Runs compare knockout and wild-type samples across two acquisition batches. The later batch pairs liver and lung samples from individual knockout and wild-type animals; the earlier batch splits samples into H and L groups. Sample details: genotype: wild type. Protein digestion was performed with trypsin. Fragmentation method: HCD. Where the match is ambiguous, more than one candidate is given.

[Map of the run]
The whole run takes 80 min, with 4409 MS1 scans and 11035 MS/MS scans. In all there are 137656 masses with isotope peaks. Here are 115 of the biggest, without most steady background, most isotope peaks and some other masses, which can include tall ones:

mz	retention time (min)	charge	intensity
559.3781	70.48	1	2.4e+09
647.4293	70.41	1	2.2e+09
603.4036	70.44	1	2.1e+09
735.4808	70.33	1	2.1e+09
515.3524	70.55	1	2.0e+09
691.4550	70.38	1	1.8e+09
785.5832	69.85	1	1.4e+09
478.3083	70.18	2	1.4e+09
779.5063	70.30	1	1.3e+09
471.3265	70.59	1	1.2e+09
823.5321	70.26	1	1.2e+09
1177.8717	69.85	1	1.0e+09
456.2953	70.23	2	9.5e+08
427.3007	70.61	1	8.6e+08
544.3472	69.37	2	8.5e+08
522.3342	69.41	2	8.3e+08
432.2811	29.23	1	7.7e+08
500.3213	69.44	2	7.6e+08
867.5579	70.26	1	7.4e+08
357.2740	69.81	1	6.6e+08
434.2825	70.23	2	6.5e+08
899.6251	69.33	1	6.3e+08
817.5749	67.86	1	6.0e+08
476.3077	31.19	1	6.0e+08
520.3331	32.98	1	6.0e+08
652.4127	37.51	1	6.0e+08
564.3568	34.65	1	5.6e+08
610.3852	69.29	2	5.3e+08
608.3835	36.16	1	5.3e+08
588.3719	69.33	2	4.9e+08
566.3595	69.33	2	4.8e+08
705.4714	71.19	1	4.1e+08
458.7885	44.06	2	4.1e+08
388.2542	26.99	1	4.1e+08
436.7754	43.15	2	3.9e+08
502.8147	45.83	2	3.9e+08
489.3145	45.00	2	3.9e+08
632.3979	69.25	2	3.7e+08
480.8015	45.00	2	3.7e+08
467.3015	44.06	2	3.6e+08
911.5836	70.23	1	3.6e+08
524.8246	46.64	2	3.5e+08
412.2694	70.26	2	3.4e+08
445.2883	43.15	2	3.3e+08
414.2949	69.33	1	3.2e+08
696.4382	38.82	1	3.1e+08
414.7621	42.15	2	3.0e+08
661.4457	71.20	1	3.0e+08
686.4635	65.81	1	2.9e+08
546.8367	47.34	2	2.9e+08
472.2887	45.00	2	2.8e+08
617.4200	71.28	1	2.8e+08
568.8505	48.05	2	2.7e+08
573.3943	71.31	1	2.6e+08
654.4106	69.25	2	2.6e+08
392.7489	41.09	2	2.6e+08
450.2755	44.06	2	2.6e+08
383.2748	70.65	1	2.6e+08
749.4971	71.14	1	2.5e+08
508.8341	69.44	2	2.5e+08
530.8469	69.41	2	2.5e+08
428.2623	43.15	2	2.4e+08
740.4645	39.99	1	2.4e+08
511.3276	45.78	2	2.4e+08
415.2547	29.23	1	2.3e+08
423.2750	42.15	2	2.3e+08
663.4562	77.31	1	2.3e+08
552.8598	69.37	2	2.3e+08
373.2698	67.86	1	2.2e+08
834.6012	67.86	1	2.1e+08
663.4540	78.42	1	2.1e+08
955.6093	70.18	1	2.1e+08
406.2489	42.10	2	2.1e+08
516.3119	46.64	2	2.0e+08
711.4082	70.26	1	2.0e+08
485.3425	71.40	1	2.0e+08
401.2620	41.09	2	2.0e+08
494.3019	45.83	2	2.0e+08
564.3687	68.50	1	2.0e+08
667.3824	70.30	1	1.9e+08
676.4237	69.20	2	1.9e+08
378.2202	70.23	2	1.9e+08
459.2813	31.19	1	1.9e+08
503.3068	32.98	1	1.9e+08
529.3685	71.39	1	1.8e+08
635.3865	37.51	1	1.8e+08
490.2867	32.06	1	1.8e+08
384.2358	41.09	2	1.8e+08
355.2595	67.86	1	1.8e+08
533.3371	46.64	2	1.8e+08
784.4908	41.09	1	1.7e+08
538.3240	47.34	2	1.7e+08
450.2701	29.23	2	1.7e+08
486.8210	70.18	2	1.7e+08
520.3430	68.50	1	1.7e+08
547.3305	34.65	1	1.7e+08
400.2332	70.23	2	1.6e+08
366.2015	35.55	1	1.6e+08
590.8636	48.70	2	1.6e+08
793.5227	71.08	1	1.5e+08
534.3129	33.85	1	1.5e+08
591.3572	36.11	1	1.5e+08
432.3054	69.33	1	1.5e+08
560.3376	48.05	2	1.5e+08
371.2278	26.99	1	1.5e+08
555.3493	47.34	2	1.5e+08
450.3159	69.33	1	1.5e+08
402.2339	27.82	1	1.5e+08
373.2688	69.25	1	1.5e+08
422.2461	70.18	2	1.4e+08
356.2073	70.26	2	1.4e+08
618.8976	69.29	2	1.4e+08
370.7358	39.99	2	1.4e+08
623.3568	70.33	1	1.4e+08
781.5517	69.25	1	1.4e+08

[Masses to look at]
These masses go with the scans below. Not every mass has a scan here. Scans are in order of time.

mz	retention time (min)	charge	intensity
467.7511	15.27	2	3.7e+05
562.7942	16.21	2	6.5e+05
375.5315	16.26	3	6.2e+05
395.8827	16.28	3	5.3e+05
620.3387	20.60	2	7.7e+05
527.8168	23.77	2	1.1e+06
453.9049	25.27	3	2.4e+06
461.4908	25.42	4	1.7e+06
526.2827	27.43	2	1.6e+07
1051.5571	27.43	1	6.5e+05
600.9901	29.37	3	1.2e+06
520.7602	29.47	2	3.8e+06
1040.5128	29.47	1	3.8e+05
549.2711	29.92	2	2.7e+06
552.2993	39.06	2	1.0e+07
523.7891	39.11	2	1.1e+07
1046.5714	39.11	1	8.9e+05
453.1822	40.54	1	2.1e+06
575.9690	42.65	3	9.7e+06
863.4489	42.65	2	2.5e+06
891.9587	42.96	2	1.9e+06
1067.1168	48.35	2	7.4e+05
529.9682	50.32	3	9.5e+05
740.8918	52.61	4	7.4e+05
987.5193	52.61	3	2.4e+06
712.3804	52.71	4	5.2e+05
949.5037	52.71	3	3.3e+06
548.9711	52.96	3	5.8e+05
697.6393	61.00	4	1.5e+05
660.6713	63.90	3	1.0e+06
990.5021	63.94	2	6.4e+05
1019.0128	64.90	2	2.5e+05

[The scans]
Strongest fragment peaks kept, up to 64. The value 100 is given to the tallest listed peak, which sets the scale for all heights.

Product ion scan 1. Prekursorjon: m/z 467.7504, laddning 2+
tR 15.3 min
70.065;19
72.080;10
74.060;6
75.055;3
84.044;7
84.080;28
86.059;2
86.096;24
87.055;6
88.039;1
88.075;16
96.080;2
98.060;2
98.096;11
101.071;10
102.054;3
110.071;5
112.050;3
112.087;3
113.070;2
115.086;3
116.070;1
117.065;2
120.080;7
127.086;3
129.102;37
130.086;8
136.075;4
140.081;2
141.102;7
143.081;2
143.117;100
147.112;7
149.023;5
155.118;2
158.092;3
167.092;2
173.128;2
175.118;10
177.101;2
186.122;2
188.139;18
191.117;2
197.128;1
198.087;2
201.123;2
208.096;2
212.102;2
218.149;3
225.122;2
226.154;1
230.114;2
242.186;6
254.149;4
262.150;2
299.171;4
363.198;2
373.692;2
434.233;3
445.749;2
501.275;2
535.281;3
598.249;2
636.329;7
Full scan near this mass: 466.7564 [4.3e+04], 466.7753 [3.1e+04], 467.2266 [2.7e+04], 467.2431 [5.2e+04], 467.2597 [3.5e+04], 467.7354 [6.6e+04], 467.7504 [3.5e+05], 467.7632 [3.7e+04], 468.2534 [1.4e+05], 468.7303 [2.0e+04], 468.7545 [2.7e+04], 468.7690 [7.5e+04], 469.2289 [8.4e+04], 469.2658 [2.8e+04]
Fragment ions: 74.06 imm(T), 84.04 imm(Q-NH3), 86.10 imm(L/I), 101.07 imm(Q), 112.09 imm(R-NH3), 143.12 a1, 158.09 y1-NH3, 175.12 y1, 262.15 y2, 299.17 b2, 363.20 y3, 373.69 y7-H2O++, 434.23 y4, 535.28 y5, 636.33 y6
Top hit: (+57.02)-LQTTATSR (0.75) or something unlisted (0.25)

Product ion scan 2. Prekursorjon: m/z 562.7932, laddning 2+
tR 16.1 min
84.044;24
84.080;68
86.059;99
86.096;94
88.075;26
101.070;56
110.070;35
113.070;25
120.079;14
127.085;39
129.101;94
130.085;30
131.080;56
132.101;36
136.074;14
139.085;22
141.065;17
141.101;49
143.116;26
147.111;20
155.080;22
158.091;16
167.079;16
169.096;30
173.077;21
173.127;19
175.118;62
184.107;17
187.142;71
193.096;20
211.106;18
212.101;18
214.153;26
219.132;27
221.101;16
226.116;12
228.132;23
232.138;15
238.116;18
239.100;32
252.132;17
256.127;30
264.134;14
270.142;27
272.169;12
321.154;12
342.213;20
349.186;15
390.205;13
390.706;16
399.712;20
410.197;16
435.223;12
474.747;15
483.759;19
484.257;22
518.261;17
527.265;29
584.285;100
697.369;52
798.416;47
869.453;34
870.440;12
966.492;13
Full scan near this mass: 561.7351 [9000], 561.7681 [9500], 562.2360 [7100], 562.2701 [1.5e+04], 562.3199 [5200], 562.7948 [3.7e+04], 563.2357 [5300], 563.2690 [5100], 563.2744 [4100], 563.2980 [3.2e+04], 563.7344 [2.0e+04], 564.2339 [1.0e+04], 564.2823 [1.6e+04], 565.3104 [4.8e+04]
Fragment ions: 86.10 imm(L/I), 110.07 imm(H), 131.08 a1, 158.09 y1-NH3, 175.12 y1, 228.13 a2, 238.12 b2-H2O, 252.13 int PAT-H2O, 256.13 b2, 270.14 int PAT, 349.19 y6++, 390.21 y3, 390.71 y7-H2O++, 399.71 y7++, 410.20 b4-H2O, 474.75 y9-H2O++, 483.76 y9++, 484.26 y9++ iso1, 527.27 y4, 584.29 y5, 697.37 y6, 798.42 y7, 869.45 y8
Top hit: (+57.02)-TPATLGHNTR (0.85) or something unlisted (0.15)

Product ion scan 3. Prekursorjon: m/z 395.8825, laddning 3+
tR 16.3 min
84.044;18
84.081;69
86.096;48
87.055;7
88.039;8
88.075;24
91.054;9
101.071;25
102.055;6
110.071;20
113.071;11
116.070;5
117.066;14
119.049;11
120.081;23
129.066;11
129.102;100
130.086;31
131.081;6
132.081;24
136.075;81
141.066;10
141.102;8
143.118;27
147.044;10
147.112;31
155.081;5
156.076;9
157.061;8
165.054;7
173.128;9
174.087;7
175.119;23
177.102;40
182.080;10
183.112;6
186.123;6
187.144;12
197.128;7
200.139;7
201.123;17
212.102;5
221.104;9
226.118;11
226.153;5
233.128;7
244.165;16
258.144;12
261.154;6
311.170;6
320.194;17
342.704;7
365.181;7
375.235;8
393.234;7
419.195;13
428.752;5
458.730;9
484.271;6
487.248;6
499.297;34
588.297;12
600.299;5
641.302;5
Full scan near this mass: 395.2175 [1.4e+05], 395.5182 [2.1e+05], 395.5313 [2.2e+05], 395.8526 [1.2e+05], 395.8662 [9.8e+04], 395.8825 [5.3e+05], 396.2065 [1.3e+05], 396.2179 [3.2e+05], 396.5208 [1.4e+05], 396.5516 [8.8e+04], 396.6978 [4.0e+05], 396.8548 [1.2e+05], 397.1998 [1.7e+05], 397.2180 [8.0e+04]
Fragment ions: 84.04 imm(Q-NH3), 84.08 imm(K-NH3), 86.10 imm(L/I), 87.06 imm(N), 101.07 imm(Q), 117.07 a1, 174.09 a2, 175.12 y1, 393.23 y7++, 428.75 y8++, 484.27 y9-NH3++, 499.30 y4
Top hit: (+57.02)-SGQASAKPNLR (0.30) or something unlisted (0.70)

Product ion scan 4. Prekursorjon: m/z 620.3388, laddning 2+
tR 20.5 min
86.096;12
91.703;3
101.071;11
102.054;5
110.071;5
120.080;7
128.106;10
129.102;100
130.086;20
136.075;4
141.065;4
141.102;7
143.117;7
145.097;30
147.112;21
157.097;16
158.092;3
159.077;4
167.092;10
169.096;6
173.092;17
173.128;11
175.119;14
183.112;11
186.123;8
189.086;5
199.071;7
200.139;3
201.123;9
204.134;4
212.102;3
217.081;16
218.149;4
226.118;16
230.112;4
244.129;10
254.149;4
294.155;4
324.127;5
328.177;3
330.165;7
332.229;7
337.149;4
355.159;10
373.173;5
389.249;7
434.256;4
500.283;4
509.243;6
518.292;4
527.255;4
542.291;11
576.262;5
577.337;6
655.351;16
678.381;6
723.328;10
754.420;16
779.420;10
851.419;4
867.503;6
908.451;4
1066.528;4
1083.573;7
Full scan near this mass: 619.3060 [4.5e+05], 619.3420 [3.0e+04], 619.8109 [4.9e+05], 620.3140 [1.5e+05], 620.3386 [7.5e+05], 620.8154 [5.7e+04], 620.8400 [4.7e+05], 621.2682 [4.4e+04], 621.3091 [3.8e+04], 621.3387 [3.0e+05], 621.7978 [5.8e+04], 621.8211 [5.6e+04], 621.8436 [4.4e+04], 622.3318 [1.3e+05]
Fragment ions: 86.10 imm(L/I), 102.05 imm(E), 110.07 imm(H), 129.10 a2, 130.09 y1-NH3, 147.11 y1, 157.10 b2, 189.09 int SE-CO, 199.07 int SE-H2O, 217.08 int SE, 226.12 b3-H2O, 244.13 b3, 324.13 int HEG, 328.18 y5++, 330.17 int SEI, 332.23 y2, 355.16 b4-H2O, 373.17 b4, 389.25 y3, 434.26 y7++, 500.28 y4-H2O, 509.24 int HEGK(+57.02), 518.29 y4, 542.29 y9++, 655.35 y5, 754.42 y6, 851.42 b8, 867.50 y7, 908.45 b9, 1083.57 y9
Top hit: GVSEIVHEGK(+57.02)K (0.70) or something unlisted (0.30)

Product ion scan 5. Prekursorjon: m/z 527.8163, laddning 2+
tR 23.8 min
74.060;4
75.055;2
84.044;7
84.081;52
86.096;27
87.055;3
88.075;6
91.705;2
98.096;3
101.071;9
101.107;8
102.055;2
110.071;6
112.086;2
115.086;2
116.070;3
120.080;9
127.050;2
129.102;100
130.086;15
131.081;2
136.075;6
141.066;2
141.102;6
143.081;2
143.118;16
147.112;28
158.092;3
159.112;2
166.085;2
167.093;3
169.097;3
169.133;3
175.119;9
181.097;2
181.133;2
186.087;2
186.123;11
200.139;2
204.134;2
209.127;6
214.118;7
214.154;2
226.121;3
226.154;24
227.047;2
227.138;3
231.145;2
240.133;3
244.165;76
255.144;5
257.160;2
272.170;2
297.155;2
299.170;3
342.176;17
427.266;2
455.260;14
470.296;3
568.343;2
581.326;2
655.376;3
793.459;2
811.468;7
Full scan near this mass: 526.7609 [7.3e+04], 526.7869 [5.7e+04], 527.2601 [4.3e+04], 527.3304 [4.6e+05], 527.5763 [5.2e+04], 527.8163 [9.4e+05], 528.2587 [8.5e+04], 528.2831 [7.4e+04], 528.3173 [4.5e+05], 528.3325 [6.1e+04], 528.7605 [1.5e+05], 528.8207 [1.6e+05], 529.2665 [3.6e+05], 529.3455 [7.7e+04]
Fragment ions: 84.04 imm(Q-NH3), 84.08 imm(K-NH3), 86.10 imm(L/I), 101.07 imm(Q), 101.11 imm(K), 129.10 a1, 130.09 y1-NH3, 147.11 y1, 158.09 int GQ-CO, 186.09 int GQ, 186.12 a2, 214.12 b2, 226.15 y2-H2O, 227.14 y2-NH3, 244.17 y2, 299.17 int GQL, 342.18 b3, 427.27 a4, 455.26 b4, 470.30 int LLKD, 568.34 b5, 793.46 b7-H2O, 811.47 b7
Top hit: (+57.02)-VGQLLKDPK (0.75) or something unlisted (0.25)

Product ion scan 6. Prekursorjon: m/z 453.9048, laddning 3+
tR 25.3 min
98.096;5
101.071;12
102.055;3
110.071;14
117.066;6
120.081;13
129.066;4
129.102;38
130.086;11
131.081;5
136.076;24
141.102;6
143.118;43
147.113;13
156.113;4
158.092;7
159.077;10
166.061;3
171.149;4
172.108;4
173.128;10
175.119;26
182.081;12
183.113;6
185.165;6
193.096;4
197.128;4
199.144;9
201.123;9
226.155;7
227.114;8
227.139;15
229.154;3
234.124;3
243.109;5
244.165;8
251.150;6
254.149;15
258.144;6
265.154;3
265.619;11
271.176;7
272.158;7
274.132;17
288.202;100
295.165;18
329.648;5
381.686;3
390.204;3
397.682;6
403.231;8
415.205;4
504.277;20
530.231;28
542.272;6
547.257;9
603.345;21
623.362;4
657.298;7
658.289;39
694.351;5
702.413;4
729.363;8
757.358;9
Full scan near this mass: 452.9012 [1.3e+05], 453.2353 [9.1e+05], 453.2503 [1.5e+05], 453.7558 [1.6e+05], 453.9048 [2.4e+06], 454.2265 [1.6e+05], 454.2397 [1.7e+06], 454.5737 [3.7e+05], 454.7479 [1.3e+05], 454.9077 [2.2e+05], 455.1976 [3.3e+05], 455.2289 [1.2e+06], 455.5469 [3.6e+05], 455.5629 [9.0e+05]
Fragment ions: 101.07 imm(Q), 117.07 a1, 158.09 y1-NH3, 175.12 y1, 265.62 b4++, 271.18 y2-NH3, 288.20 y2, 329.65 b5++, 403.23 y3, 415.21 b3, 504.28 y4, 530.23 b4, 603.35 y5, 658.29 b5, 702.41 y6, 729.36 a6, 757.36 b6
Top hit: (+57.02)-SRNDQVVTDLR (0.50) or something unlisted (0.50)

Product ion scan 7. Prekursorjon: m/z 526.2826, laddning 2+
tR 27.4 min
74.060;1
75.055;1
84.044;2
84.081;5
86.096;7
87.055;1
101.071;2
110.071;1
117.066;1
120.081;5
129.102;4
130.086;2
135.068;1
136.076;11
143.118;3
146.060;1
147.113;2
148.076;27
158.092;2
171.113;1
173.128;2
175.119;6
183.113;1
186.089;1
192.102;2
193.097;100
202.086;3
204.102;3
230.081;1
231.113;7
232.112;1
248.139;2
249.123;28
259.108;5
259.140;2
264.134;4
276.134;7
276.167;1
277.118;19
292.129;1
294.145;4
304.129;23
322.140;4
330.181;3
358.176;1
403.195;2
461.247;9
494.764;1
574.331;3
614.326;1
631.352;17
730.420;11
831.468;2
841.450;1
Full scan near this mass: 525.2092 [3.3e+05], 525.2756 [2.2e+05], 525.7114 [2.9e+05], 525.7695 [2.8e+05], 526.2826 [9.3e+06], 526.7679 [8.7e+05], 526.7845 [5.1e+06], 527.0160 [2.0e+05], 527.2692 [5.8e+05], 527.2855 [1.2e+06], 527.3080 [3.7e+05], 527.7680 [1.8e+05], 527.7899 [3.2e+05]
Fragment ions: 74.06 imm(T), 84.04 imm(Q-NH3), 86.10 imm(L/I), 101.07 imm(Q), 136.08 imm(Y), 143.12 int GL-CO, 158.09 y1-NH3, 171.11 int GL, 175.12 y1, 186.09 int GQ, 193.10 a1, 259.14 y2-NH3, 276.17 y2, 294.15 a2, 304.13 b2-H2O, 322.14 b2, 403.20 b3-H2O, 461.25 y4, 574.33 y5, 614.33 y6-NH3, 631.35 y6, 730.42 y7, 831.47 y8
Top hit: (+57.02)-YTVGLGQTR (0.90)

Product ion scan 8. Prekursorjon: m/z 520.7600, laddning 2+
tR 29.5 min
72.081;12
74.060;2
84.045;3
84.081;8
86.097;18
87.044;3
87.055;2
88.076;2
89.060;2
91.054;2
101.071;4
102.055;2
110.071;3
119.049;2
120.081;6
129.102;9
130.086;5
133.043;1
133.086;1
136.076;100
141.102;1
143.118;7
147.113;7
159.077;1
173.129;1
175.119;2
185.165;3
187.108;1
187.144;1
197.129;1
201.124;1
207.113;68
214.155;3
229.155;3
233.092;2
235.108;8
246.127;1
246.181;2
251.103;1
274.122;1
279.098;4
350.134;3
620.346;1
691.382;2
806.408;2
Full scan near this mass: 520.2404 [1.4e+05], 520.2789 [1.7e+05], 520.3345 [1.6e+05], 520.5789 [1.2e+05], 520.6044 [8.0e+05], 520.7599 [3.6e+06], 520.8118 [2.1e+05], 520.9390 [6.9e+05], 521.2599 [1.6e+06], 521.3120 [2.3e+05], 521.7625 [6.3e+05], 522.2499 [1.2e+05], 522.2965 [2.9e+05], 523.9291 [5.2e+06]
Fragment ions: 72.08 imm(V), 74.06 imm(T), 84.08 imm(K-NH3), 86.10 imm(L/I), 129.10 y1-H2O, 130.09 y1-NH3, 133.04 imm(C(cam)), 136.08 imm(Y), 147.11 y1, 207.11 a2, 229.16 y2-NH3, 235.11 b2, 246.13 int C(+57.02)L-CO, 246.18 y2, 251.10 int YD-CO, 274.12 int C(+57.02)L, 279.10 int YD, 350.13 b3, 620.35 y5, 691.38 y6, 806.41 y7
Top hit: AYDATC(+57.02)LVK (0.95)

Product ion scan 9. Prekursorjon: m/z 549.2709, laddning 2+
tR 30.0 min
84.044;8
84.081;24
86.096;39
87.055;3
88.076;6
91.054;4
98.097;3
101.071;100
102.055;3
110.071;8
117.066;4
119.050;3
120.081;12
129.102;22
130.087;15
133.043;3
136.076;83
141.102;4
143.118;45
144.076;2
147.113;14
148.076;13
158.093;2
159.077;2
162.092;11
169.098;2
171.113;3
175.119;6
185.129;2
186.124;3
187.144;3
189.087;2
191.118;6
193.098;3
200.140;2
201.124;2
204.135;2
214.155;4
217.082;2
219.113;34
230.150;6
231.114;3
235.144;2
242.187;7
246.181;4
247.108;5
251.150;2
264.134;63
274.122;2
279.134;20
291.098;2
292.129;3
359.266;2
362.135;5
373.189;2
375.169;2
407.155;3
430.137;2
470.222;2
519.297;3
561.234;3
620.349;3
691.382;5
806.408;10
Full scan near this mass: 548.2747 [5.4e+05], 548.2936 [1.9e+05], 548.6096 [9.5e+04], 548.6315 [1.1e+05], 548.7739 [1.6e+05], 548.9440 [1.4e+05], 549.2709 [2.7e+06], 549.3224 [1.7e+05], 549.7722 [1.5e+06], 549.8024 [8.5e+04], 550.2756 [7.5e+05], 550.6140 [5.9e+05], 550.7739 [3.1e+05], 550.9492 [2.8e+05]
Relative to scan 8, this peptide measures about 57.02 Da heavier. Recurring here: that scan's y1, y2, y5, y6 and y7. Moved by the same mass: that scan's b2 to 292.13, b3 to 407.16.
Fragment ions: 84.08 imm(K-NH3), 86.10 imm(L/I), 101.07 a1, 129.10 y1-H2O, 130.09 y1-NH3, 133.04 imm(C(cam)), 136.08 imm(Y), 147.11 y1, 246.18 y2, 264.13 a2, 274.12 b2-H2O, 292.13 b2, 359.27 y3, 373.19 int C(+57.02)LV, 375.17 int TC(+57.02)L, 407.16 b3, 519.30 y4, 561.23 b5-H2O, 620.35 y5, 691.38 y6, 806.41 y7
Top hit: (+57.02)-AYDATC(+57.02)LVK (0.75) or something unlisted (0.25)

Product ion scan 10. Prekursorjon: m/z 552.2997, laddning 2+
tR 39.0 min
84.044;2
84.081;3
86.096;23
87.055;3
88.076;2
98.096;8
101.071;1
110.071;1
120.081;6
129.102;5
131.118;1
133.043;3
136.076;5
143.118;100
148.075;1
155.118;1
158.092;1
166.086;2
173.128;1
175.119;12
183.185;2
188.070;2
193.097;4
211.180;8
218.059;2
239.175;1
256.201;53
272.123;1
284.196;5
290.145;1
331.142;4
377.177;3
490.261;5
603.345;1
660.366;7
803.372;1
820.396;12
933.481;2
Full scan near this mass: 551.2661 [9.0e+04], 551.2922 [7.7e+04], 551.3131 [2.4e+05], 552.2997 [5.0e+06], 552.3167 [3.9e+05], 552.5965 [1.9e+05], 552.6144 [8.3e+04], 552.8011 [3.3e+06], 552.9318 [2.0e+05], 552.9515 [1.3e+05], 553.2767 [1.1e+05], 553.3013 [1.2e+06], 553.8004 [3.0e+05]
Fragment ions: 86.10 imm(L/I), 133.04 imm(C(cam)), 143.12 a1, 158.09 y1-NH3, 175.12 y1, 218.06 int C(+57.02)G, 256.20 a2, 284.20 b2, 290.15 y2, 331.14 int LC(+57.02)G, 377.18 y3, 490.26 y4, 603.35 y5, 660.37 y6, 803.37 y7-NH3, 820.40 y7, 933.48 y8
Top hit: (+57.02)-LLC(+57.02)GLLSDR (0.90)

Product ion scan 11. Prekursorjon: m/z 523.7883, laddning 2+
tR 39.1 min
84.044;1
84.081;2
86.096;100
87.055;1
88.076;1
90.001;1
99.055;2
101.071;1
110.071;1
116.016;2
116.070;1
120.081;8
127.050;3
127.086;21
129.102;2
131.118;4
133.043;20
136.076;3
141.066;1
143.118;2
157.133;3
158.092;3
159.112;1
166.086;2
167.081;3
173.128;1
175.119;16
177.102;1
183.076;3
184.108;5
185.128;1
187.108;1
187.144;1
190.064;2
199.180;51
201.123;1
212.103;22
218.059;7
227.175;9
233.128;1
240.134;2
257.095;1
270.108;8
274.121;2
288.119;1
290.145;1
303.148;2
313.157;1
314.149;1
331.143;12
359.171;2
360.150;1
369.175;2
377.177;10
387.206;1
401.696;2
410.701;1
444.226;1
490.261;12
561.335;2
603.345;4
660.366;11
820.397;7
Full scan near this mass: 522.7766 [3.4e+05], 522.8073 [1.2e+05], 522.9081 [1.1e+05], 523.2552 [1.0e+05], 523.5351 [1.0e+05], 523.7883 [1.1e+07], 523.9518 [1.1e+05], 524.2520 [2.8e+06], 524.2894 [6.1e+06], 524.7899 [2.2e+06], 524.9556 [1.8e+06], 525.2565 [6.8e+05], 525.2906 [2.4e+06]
Relative to scan 10, the neutral mass is about 57.02 Da lighter. Shared peaks include scan 10's y1, y2, y3, y4, y5, y6 and y7. Moved by the same mass: that scan's b2 to 227.18.
Fragment ions: 86.10 imm(L/I), 133.04 imm(C(cam)), 158.09 y1-NH3, 173.13 int LS-CO, 175.12 y1, 190.06 int C(+57.02)G-CO, 199.18 a2, 201.12 int LS, 218.06 int C(+57.02)G, 227.18 b2, 274.12 int LC(+57.02), 290.15 y2, 331.14 int LC(+57.02)G, 360.15 y3-NH3, 377.18 y3, 387.21 b3, 401.70 y7-H2O++, 410.70 y7++, 444.23 b4, 490.26 y4, 603.35 y5, 660.37 y6, 820.40 y7
Top hit: LLC(+57.02)GLLSDR (0.99)

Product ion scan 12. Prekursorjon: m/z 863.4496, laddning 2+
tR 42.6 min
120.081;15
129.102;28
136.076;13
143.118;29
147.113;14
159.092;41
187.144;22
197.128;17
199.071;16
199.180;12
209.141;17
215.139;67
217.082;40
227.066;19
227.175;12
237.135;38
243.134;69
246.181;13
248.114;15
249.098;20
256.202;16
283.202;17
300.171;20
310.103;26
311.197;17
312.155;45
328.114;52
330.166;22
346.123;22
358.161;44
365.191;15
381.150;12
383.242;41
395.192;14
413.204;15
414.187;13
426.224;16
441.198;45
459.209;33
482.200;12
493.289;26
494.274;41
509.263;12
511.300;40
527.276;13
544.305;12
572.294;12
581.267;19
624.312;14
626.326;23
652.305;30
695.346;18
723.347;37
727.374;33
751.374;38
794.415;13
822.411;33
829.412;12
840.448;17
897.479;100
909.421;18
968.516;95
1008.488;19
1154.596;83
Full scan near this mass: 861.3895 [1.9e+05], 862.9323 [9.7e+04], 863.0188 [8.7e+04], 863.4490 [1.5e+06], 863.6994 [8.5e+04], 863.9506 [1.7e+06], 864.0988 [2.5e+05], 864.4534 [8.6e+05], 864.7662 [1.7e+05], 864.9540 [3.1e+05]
Fragment ions: 129.10 y1-H2O, 147.11 y1, 159.09 imm(W), 199.07 int DT-H2O, 209.14 int HV-CO, 215.14 a2, 217.08 int DT, 237.14 int HV, 243.13 b2, 246.18 y2, 300.17 int LW, 328.11 int EDT-H2O, 330.17 a3, 346.12 int EDT, 358.16 b3, 365.19 int QHV, 381.15 int DQH, 383.24 y3, 441.20 b4-H2O, 459.21 b4, 482.20 int TDQH, 493.29 y4-H2O, 494.27 y4-NH3, 511.30 y4, 572.29 b5, 626.33 y5, 727.37 y6, 829.41 b7, 897.48 y8, 968.52 y9, 1154.60 y10
Top hit: LEDTLWAGLTDQHVK (0.99)

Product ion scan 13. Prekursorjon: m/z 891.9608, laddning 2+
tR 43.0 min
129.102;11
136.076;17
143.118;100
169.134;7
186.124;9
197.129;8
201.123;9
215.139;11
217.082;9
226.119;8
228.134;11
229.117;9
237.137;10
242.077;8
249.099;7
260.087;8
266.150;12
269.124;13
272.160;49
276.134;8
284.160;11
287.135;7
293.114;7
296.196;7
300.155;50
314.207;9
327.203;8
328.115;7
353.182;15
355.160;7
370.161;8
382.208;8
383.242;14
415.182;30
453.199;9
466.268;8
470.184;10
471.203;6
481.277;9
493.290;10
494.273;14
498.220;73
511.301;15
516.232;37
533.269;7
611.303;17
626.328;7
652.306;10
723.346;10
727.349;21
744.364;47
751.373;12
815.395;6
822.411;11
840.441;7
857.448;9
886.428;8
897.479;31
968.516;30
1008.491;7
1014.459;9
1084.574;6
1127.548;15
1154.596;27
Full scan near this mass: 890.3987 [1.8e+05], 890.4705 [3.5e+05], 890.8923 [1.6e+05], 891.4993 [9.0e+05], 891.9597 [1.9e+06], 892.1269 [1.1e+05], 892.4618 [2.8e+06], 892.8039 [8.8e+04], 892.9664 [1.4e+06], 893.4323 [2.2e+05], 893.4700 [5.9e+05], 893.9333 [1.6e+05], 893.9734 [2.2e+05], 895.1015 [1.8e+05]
Compared with scan 12, this peptide measures about 57.02 Da heavier. The peaks in common include scan 12's y3, y4, y5, y8, y9 and y10. Moved by the same mass: that scan's b2 to 300.16, b3 to 415.18, b4 to 516.23, b7 to 886.43.
Fragment ions: 129.10 y1-H2O, 143.12 a1, 197.13 int TL-H2O, 215.14 int TL, 217.08 int DT, 237.14 int HV, 272.16 a2, 300.16 b2, 383.24 y3, 415.18 b3, 493.29 y4-H2O, 494.27 y4-NH3, 498.22 b4-H2O, 511.30 y4, 516.23 b4, 611.30 b5-H2O, 626.33 y5, 815.40 b6, 886.43 b7, 897.48 y8, 968.52 y9, 1154.60 y10
Top hit: (+57.02)-LEDTLWAGLTDQHVK (0.75) or something unlisted (0.25)

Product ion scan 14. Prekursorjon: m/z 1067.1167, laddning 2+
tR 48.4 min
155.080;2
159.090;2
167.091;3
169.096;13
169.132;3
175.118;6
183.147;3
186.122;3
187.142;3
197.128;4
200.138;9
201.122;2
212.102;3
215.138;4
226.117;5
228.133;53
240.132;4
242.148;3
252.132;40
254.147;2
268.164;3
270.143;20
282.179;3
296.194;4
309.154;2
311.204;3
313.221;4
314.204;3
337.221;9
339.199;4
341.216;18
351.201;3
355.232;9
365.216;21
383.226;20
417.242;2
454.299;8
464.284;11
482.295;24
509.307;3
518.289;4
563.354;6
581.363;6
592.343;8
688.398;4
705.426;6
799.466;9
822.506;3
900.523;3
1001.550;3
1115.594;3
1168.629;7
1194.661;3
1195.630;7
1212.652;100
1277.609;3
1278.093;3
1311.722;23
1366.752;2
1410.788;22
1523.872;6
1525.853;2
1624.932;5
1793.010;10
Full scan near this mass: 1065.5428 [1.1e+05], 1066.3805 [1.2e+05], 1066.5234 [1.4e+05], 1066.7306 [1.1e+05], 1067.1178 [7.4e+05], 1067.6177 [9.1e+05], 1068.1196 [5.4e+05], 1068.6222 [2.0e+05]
Fragment ions: 169.10 int PA, 169.13 int VP-CO, 175.12 y1, 187.14 int TI-CO, 197.13 int VP, 200.14 a2, 212.10 int PN, 215.14 int TI, 228.13 b2, 252.13 int PAT-H2O, 268.16 int GIP, 270.14 int PAT, 282.18 int IPA, 296.19 int VVP, 313.22 a3, 314.20 int TIV, 339.20 int GIPA, 341.22 b3, 383.23 int IPAT, 417.24 y3, 482.30 int PATIV, 509.31 b5, 518.29 y4, 581.36 int PATIVV, 592.34 b6-H2O, 705.43 b7-H2O, 799.47 y7, 822.51 b8, 900.52 y8, 1001.55 y9, 1115.59 y10, 1194.66 y11-H2O, 1195.63 y11-NH3, 1212.65 y11, 1311.72 y12, 1410.79 y13, 1523.87 y14, 1624.93 y15, 1793.01 y17
Top hit: (+57.02)-LGIPATIVVPNTTPALTIER (0.75) or something unlisted (0.25)

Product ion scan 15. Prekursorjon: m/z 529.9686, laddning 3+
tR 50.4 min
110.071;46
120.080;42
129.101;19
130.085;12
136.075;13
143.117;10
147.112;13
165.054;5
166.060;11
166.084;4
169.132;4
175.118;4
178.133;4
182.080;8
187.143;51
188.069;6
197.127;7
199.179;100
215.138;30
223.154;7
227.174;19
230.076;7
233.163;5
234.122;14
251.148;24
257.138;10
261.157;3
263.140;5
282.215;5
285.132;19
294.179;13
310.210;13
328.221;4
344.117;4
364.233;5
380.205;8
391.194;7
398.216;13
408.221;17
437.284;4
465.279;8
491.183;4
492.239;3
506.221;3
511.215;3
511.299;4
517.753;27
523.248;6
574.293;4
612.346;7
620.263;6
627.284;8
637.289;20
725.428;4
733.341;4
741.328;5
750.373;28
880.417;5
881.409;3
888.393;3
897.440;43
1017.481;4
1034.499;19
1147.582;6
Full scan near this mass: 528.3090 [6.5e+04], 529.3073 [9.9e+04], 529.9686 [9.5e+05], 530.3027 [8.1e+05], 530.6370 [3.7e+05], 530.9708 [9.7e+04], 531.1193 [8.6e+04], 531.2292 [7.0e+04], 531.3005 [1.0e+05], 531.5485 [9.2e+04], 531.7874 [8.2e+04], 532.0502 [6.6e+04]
Fragment ions: 110.07 imm(H), 120.08 imm(F), 129.10 y1-H2O, 130.09 y1-NH3, 147.11 y1, 187.14 int LT-CO, 197.13 int LT-H2O, 199.18 a2, 215.14 int LT, 223.15 int IH-CO, 227.17 b2, 230.08 int ND, 233.16 int FI-CO, 251.15 int IH, 257.14 int HF-CO, 261.16 int FI, 285.13 int HF, 294.18 y2, 310.21 b3-H2O, 328.22 b3, 344.12 int NDN, 364.23 int IIH, 391.19 y3-NH3, 398.22 int IHF, 408.22 y3, 465.28 int TIIH, 491.18 int NDNF, 506.22 y4-NH3, 511.30 int IIHF, 517.75 y8++, 523.25 y4, 574.29 y9++, 620.26 y5-NH3, 637.29 y5, 733.34 y6-NH3, 750.37 y6, 880.42 y7-NH3, 897.44 y7, 1017.48 y8-NH3, 1034.50 y8, 1147.58 y9
Top hit: LLTIIHFINDNFK (0.99)

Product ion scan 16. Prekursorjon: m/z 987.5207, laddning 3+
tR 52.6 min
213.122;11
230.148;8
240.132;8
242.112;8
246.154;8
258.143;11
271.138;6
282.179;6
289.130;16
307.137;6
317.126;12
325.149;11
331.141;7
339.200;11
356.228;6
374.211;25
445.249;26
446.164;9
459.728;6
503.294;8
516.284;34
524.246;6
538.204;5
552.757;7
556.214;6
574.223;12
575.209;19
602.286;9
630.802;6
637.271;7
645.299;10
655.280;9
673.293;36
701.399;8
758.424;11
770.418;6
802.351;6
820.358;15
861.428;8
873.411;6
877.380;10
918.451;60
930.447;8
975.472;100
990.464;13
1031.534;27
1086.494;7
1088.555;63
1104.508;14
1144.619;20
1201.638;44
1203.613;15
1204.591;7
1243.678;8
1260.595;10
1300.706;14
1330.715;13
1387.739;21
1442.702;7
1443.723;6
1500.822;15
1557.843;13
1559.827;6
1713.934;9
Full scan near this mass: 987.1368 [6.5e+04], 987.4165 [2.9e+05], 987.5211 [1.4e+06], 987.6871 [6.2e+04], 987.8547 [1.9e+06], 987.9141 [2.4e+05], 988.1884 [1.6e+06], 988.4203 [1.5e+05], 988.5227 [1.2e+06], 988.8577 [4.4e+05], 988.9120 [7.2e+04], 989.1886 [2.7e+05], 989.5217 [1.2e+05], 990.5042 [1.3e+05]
Fragment ions: 242.11 int PGS, 246.15 y2, 258.14 int GLS, 271.14 int GGVG, 374.21 y4, 445.25 y5, 459.73 y8++, 516.28 y6, 758.42 y7, 770.42 y15-H2O++, 873.41 b9, 918.45 y8, 975.47 y9, 1088.56 y10, 1201.64 y11, 1300.71 y12, 1387.74 y13, 1442.70 b16-H2O, 1500.82 y14, 1557.84 y15, 1713.93 y17
Top hit: VTPGSTC(+57.02)AVFGLGGVGLSVIIGC(+57.02)K(+114.03)AAGAAR (0.90)

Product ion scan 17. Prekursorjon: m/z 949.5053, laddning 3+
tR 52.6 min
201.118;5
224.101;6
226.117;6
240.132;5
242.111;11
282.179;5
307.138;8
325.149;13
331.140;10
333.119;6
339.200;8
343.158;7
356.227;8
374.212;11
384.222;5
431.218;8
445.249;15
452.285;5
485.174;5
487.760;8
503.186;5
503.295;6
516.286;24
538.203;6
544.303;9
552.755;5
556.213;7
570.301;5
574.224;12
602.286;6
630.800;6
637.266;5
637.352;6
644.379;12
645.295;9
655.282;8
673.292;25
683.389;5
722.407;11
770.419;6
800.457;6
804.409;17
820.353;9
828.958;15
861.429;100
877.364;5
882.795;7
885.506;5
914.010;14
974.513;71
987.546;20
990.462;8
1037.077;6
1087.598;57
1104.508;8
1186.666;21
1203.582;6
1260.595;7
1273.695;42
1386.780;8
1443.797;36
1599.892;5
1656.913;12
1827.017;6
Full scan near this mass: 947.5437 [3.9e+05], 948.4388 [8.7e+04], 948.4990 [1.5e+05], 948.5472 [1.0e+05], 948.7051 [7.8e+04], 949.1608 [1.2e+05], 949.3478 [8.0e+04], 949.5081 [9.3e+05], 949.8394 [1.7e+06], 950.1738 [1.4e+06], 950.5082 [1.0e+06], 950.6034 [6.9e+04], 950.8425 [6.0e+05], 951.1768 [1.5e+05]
Against scan 16, the neutral mass is about 114.05 Da lighter. The peaks in common include scan 16's y4, y5 and y6. Moved by the same mass: scan 16's y7 to 644.38, y8 to 804.41, y9 to 861.43, y10 to 974.51, y11 to 1087.60.
Fragment ions: 224.10 int PGS-H2O, 242.11 int PGS, 331.14 int C(+57.02)AV, 333.12 int TC(+57.02)A, 343.16 int TPGS, 374.21 y4, 431.22 y9++, 445.25 y5, 487.76 y10++, 503.19 int PGSTC(+57.02), 516.29 y6, 544.30 y11++, 574.22 int PGSTC(+57.02)A, 637.35 y13++, 644.38 y7, 722.41 y15++, 804.41 y8, 828.96 y18++, 861.43 y9, 882.80 y28+++, 885.51 y19++, 914.01 y20++, 974.51 y10, 987.55 y21++, 1037.08 y22++, 1087.60 y11, 1186.67 y12, 1273.70 y13, 1386.78 y14, 1443.80 y15, 1599.89 y17, 1656.91 y18, 1827.02 y20
Top hit: VTPGSTC(+57.02)AVFGLGGVGLSVIIGC(+57.02)KAAGAAR (0.99)

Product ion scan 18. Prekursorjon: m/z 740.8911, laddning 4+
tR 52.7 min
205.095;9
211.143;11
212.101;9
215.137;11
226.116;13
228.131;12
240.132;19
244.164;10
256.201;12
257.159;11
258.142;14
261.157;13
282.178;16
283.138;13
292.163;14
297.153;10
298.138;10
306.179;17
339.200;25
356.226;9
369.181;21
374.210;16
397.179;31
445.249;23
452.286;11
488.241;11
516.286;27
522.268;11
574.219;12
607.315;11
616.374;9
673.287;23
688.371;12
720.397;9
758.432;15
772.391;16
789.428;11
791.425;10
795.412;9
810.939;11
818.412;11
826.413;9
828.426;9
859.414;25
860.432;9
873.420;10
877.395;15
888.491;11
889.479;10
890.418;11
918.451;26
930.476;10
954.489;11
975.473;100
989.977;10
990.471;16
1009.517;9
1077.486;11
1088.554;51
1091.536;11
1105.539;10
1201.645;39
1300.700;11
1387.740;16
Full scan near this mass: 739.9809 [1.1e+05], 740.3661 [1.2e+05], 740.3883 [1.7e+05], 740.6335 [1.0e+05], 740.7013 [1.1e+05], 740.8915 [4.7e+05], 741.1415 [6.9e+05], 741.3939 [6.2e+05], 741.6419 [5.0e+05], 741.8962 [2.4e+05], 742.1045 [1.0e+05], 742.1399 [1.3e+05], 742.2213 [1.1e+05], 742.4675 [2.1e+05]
Fragment ions: 374.21 y4, 445.25 y5, 488.24 y9++, 516.29 y6, 873.42 b9, 918.45 y8, 954.49 y29+++, 975.47 y9, 1077.49 b11, 1088.55 y10, 1201.65 y11, 1300.70 y12, 1387.74 y13
Top hit: VTPGSTC(+57.02)AVFGLGGVGLSVIIGC(+57.02)K(+114.03)AAGAAR (0.40) or something unlisted (0.60)

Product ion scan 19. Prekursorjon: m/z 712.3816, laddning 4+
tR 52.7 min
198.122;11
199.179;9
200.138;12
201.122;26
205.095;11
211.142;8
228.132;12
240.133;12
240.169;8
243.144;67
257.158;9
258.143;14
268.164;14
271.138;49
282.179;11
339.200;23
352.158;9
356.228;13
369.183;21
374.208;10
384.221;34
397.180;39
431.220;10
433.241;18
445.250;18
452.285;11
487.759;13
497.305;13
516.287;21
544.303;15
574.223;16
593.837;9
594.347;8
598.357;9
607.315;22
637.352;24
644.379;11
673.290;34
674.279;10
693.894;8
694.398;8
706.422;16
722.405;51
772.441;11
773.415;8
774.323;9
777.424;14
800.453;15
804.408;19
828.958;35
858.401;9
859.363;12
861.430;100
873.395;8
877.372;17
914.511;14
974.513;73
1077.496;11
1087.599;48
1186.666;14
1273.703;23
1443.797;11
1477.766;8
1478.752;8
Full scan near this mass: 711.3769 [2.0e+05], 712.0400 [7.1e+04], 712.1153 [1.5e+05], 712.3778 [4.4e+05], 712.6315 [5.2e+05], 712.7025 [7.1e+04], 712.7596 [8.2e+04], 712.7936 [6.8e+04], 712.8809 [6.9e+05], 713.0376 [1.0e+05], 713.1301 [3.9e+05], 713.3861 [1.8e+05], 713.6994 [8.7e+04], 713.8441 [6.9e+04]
Same neutral mass as scan 17, in a different charge state and at about the same time. Recurring here: that scan's y11, y11++, y12, y13, y13++, y15, y15++ and y18++.
Fragment ions: 200.14 int KA, 201.12 b2, 205.10 int FG, 228.13 int GLG, 240.13 int GLS-H2O, 258.14 int GLS, 271.14 int GGVG, 374.21 y4, 431.22 y9++, 445.25 y5, 487.76 y10++, 516.29 y6, 544.30 y11++, 574.22 int PGSTC(+57.02)A, 593.84 y12++, 637.35 y13++, 644.38 y7, 693.89 y14++, 694.40 y14++ iso1, 722.41 y15++, 800.45 y17++, 804.41 y8, 828.96 y18++, 861.43 y9, 974.51 y10, 1077.50 b11, 1087.60 y11, 1186.67 y12, 1273.70 y13, 1443.80 y15
Top hit: VTPGSTC(+57.02)AVFGLGGVGLSVIIGC(+57.02)KAAGAAR (0.98)

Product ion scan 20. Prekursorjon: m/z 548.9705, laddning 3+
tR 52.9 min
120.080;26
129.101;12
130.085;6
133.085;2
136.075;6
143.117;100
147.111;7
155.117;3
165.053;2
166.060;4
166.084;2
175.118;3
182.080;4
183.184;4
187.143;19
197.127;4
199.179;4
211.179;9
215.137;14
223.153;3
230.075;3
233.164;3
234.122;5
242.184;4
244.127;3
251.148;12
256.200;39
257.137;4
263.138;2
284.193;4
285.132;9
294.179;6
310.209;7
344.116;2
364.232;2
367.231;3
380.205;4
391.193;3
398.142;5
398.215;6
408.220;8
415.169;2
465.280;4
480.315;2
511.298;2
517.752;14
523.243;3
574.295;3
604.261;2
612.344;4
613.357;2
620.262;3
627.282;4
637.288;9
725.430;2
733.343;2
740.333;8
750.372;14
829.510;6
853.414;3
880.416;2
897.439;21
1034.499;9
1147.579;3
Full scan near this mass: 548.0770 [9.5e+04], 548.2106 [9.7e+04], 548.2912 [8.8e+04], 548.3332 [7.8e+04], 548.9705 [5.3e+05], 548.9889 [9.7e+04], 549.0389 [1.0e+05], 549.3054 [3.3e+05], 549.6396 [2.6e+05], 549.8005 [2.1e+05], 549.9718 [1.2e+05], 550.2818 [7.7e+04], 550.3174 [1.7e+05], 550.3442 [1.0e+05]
Fragment ions: 120.08 imm(F), 129.10 y1-H2O, 130.09 y1-NH3, 143.12 a1, 147.11 y1, 187.14 int LT-CO, 197.13 int LT-H2O, 215.14 int LT, 223.15 int IH-CO, 230.08 int ND, 251.15 int IH, 256.20 a2, 257.14 int HF-CO, 284.19 b2, 285.13 int HF, 294.18 y2, 344.12 int NDN, 364.23 int IIH, 367.23 b3-H2O, 391.19 y3-NH3, 398.22 int IHF, 408.22 y3, 465.28 int TIIH, 480.32 b4-H2O, 511.30 int IIHF, 517.75 y8++, 523.24 y4, 574.30 y9++, 620.26 y5-NH3, 637.29 y5, 733.34 y6-NH3, 750.37 y6, 880.42 y7-NH3, 897.44 y7, 1034.50 y8, 1147.58 y9
Top hit: (+57.02)-LLTIIHFINDNFK (0.40) or something unlisted (0.60)

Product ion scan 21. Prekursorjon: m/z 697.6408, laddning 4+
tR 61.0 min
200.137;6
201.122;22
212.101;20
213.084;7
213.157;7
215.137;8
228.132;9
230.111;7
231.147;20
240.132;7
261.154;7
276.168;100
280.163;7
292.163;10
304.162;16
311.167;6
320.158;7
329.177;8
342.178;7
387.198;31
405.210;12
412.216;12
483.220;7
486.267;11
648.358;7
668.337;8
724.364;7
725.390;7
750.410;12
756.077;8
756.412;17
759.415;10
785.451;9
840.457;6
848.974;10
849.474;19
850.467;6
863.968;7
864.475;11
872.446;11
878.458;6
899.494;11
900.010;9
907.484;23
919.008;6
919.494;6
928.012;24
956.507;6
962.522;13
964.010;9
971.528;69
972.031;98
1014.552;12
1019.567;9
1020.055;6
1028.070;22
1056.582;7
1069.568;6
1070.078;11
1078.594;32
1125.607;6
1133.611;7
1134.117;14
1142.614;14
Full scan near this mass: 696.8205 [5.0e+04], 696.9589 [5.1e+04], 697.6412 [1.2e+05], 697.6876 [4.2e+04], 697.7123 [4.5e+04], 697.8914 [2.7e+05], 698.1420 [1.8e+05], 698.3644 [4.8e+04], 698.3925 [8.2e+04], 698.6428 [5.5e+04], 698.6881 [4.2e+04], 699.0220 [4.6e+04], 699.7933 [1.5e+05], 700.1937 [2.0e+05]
Fragment ions: 200.14 int VQ-CO, 201.12 int VT, 212.10 int QT-H2O, 215.14 int TI, 228.13 int VQ, 230.11 int QT, 276.17 a2, 280.16 y6+++, 304.16 b2, 311.17 int TVQ-H2O, 329.18 int TVQ, 387.20 b3-H2O, 405.21 b3, 486.27 b4-H2O, 840.46 y15-NH3++, 848.97 y15++, 849.47 y15++ iso1, 899.49 y16++, 919.01 y17-H2O++, 919.49 y17-NH3++, 928.01 y17++, 962.52 y18-H2O++, 971.53 y18++, 972.03 y18++ iso1, 1019.57 y19-NH3++, 1028.07 y19++, 1070.08 y20-NH3++, 1078.59 y20++, 1125.61 y9-H2O, 1133.61 y21-H2O++, 1134.12 y21-NH3++, 1142.61 y21++
Top hit: (+57.02)-FVTVQTISGTGALRVGASFLQRFFK (0.35) or something unlisted (0.65)

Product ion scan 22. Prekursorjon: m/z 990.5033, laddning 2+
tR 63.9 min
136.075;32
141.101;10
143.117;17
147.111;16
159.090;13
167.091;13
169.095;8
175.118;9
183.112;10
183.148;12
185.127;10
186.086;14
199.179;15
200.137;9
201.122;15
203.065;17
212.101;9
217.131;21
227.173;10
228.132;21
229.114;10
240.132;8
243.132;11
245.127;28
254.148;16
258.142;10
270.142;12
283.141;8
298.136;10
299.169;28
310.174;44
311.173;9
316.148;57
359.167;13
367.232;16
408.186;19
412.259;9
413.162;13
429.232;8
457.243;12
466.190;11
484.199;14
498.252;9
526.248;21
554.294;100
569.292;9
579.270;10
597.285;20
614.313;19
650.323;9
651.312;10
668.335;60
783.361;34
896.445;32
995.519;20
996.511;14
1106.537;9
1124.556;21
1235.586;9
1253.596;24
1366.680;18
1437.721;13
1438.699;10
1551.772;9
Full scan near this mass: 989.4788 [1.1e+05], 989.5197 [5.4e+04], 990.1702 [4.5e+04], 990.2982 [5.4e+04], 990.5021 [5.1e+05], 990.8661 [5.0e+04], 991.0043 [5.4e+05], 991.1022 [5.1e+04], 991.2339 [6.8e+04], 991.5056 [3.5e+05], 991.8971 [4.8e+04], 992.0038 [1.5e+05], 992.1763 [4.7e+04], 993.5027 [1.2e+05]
Fragment ions: 136.08 imm(Y), 147.11 y1, 185.13 int AL, 186.09 int NA, 199.18 int LL-CO, 200.14 int LN-CO, 203.07 b2, 212.10 int NP, 217.13 int PF-CO, 227.17 int LL, 228.13 int LN, 243.13 int LE, 245.13 int PF, 298.14 b3-H2O, 299.17 int LNA, 310.17 y2, 316.15 b3, 359.17 int NPF, 408.19 int PFY, 429.23 b4, 457.24 y3, 526.25 b5-NH3, 554.29 y4, 597.29 b6-NH3, 614.31 b6, 651.31 y5-NH3, 668.34 y5, 783.36 y6, 896.45 y7, 995.52 y8, 1106.54 y9-H2O, 1124.56 y9, 1235.59 y10-H2O, 1253.60 y10, 1366.68 y11, 1437.72 y12, 1551.77 y13
Top hit: SDLLNALEEVIDNPFYK (0.99)

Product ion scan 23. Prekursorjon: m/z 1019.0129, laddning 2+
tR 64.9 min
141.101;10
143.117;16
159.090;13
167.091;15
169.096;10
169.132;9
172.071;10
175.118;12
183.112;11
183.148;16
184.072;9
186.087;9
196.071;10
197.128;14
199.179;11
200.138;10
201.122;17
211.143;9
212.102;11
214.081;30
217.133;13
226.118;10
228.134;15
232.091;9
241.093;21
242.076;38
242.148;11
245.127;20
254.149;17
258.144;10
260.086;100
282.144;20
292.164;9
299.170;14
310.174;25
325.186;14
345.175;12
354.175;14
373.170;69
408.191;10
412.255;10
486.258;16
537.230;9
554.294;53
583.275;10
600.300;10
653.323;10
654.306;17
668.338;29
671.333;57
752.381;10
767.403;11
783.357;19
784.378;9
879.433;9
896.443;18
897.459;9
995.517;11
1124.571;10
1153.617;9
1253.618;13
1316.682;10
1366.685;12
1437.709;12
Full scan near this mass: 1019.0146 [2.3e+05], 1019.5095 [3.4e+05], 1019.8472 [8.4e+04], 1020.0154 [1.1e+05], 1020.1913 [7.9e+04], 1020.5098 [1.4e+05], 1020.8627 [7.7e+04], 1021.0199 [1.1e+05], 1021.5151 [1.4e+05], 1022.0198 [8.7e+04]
Relative to scan 22, this peptide measures about 57.02 Da heavier. Shared peaks include scan 22's y4, y5, y6, y7, y8, y9, y11 and y12. Shifted by that mass: that scan's b2 to 260.09, b3 to 373.17, b4 to 486.26, b6 to 671.33.
Fragment ions: 186.09 int NA, 200.14 int LN-CO, 212.10 int NP, 217.13 int PF-CO, 228.13 int LN, 232.09 a2, 242.08 b2-H2O, 245.13 int PF, 260.09 b2, 292.16 y2-H2O, 299.17 int LNA, 310.17 y2, 345.18 a3, 373.17 b3, 408.19 int PFY, 412.26 int LLNA, 486.26 b4, 554.29 y4, 583.28 b5-NH3, 600.30 b5, 653.32 b6-H2O, 654.31 b6-NH3, 668.34 y5, 671.33 b6, 783.36 y6, 896.44 y7, 995.52 y8, 1124.57 y9, 1366.69 y11, 1437.71 y12
Top hit: (+57.02)-SDLLNALEEVIDNPFYK (0.75) or something unlisted (0.25)

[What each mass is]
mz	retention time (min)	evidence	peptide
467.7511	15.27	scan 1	(+57.02)-LQTTATSR (uncertain)
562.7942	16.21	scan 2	(+57.02)-TPATLGHNTR
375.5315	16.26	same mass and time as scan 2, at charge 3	(+57.02)-TPATLGHNTR
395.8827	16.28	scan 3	(+57.02)-SGQASAKPNLR (only a guess)
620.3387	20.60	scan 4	GVSEIVHEGK(+57.02)K (uncertain)
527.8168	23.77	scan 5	(+57.02)-VGQLLKDPK (uncertain)
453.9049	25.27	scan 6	(+57.02)-SRNDQVVTDLR (uncertain)
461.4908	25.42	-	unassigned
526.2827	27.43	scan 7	(+57.02)-YTVGLGQTR
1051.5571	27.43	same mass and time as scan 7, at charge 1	(+57.02)-YTVGLGQTR
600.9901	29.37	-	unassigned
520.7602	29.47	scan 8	AYDATC(+57.02)LVK
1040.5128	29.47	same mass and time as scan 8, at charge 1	AYDATC(+57.02)LVK
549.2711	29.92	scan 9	(+57.02)-AYDATC(+57.02)LVK (uncertain)
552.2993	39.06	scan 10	(+57.02)-LLC(+57.02)GLLSDR
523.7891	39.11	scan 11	LLC(+57.02)GLLSDR
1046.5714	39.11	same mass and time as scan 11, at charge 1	LLC(+57.02)GLLSDR
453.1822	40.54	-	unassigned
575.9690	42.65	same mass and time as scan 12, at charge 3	LEDTLWAGLTDQHVK
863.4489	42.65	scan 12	LEDTLWAGLTDQHVK
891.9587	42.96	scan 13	(+57.02)-LEDTLWAGLTDQHVK (uncertain)
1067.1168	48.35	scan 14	(+57.02)-LGIPATIVVPNTTPALTIER (uncertain)
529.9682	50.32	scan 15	LLTIIHFINDNFK
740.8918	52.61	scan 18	VTPGSTC(+57.02)AVFGLGGVGLSVIIGC(+57.02)K(+114.03)AAGAAR (only a guess)
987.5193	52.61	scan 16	VTPGSTC(+57.02)AVFGLGGVGLSVIIGC(+57.02)K(+114.03)AAGAAR
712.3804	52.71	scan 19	VTPGSTC(+57.02)AVFGLGGVGLSVIIGC(+57.02)KAAGAAR
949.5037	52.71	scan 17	VTPGSTC(+57.02)AVFGLGGVGLSVIIGC(+57.02)KAAGAAR
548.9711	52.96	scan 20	(+57.02)-LLTIIHFINDNFK (only a guess)
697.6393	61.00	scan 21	(+57.02)-FVTVQTISGTGALRVGASFLQRFFK (only a guess)
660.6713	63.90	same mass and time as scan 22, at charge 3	SDLLNALEEVIDNPFYK
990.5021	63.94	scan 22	SDLLNALEEVIDNPFYK
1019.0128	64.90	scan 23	(+57.02)-SDLLNALEEVIDNPFYK (uncertain)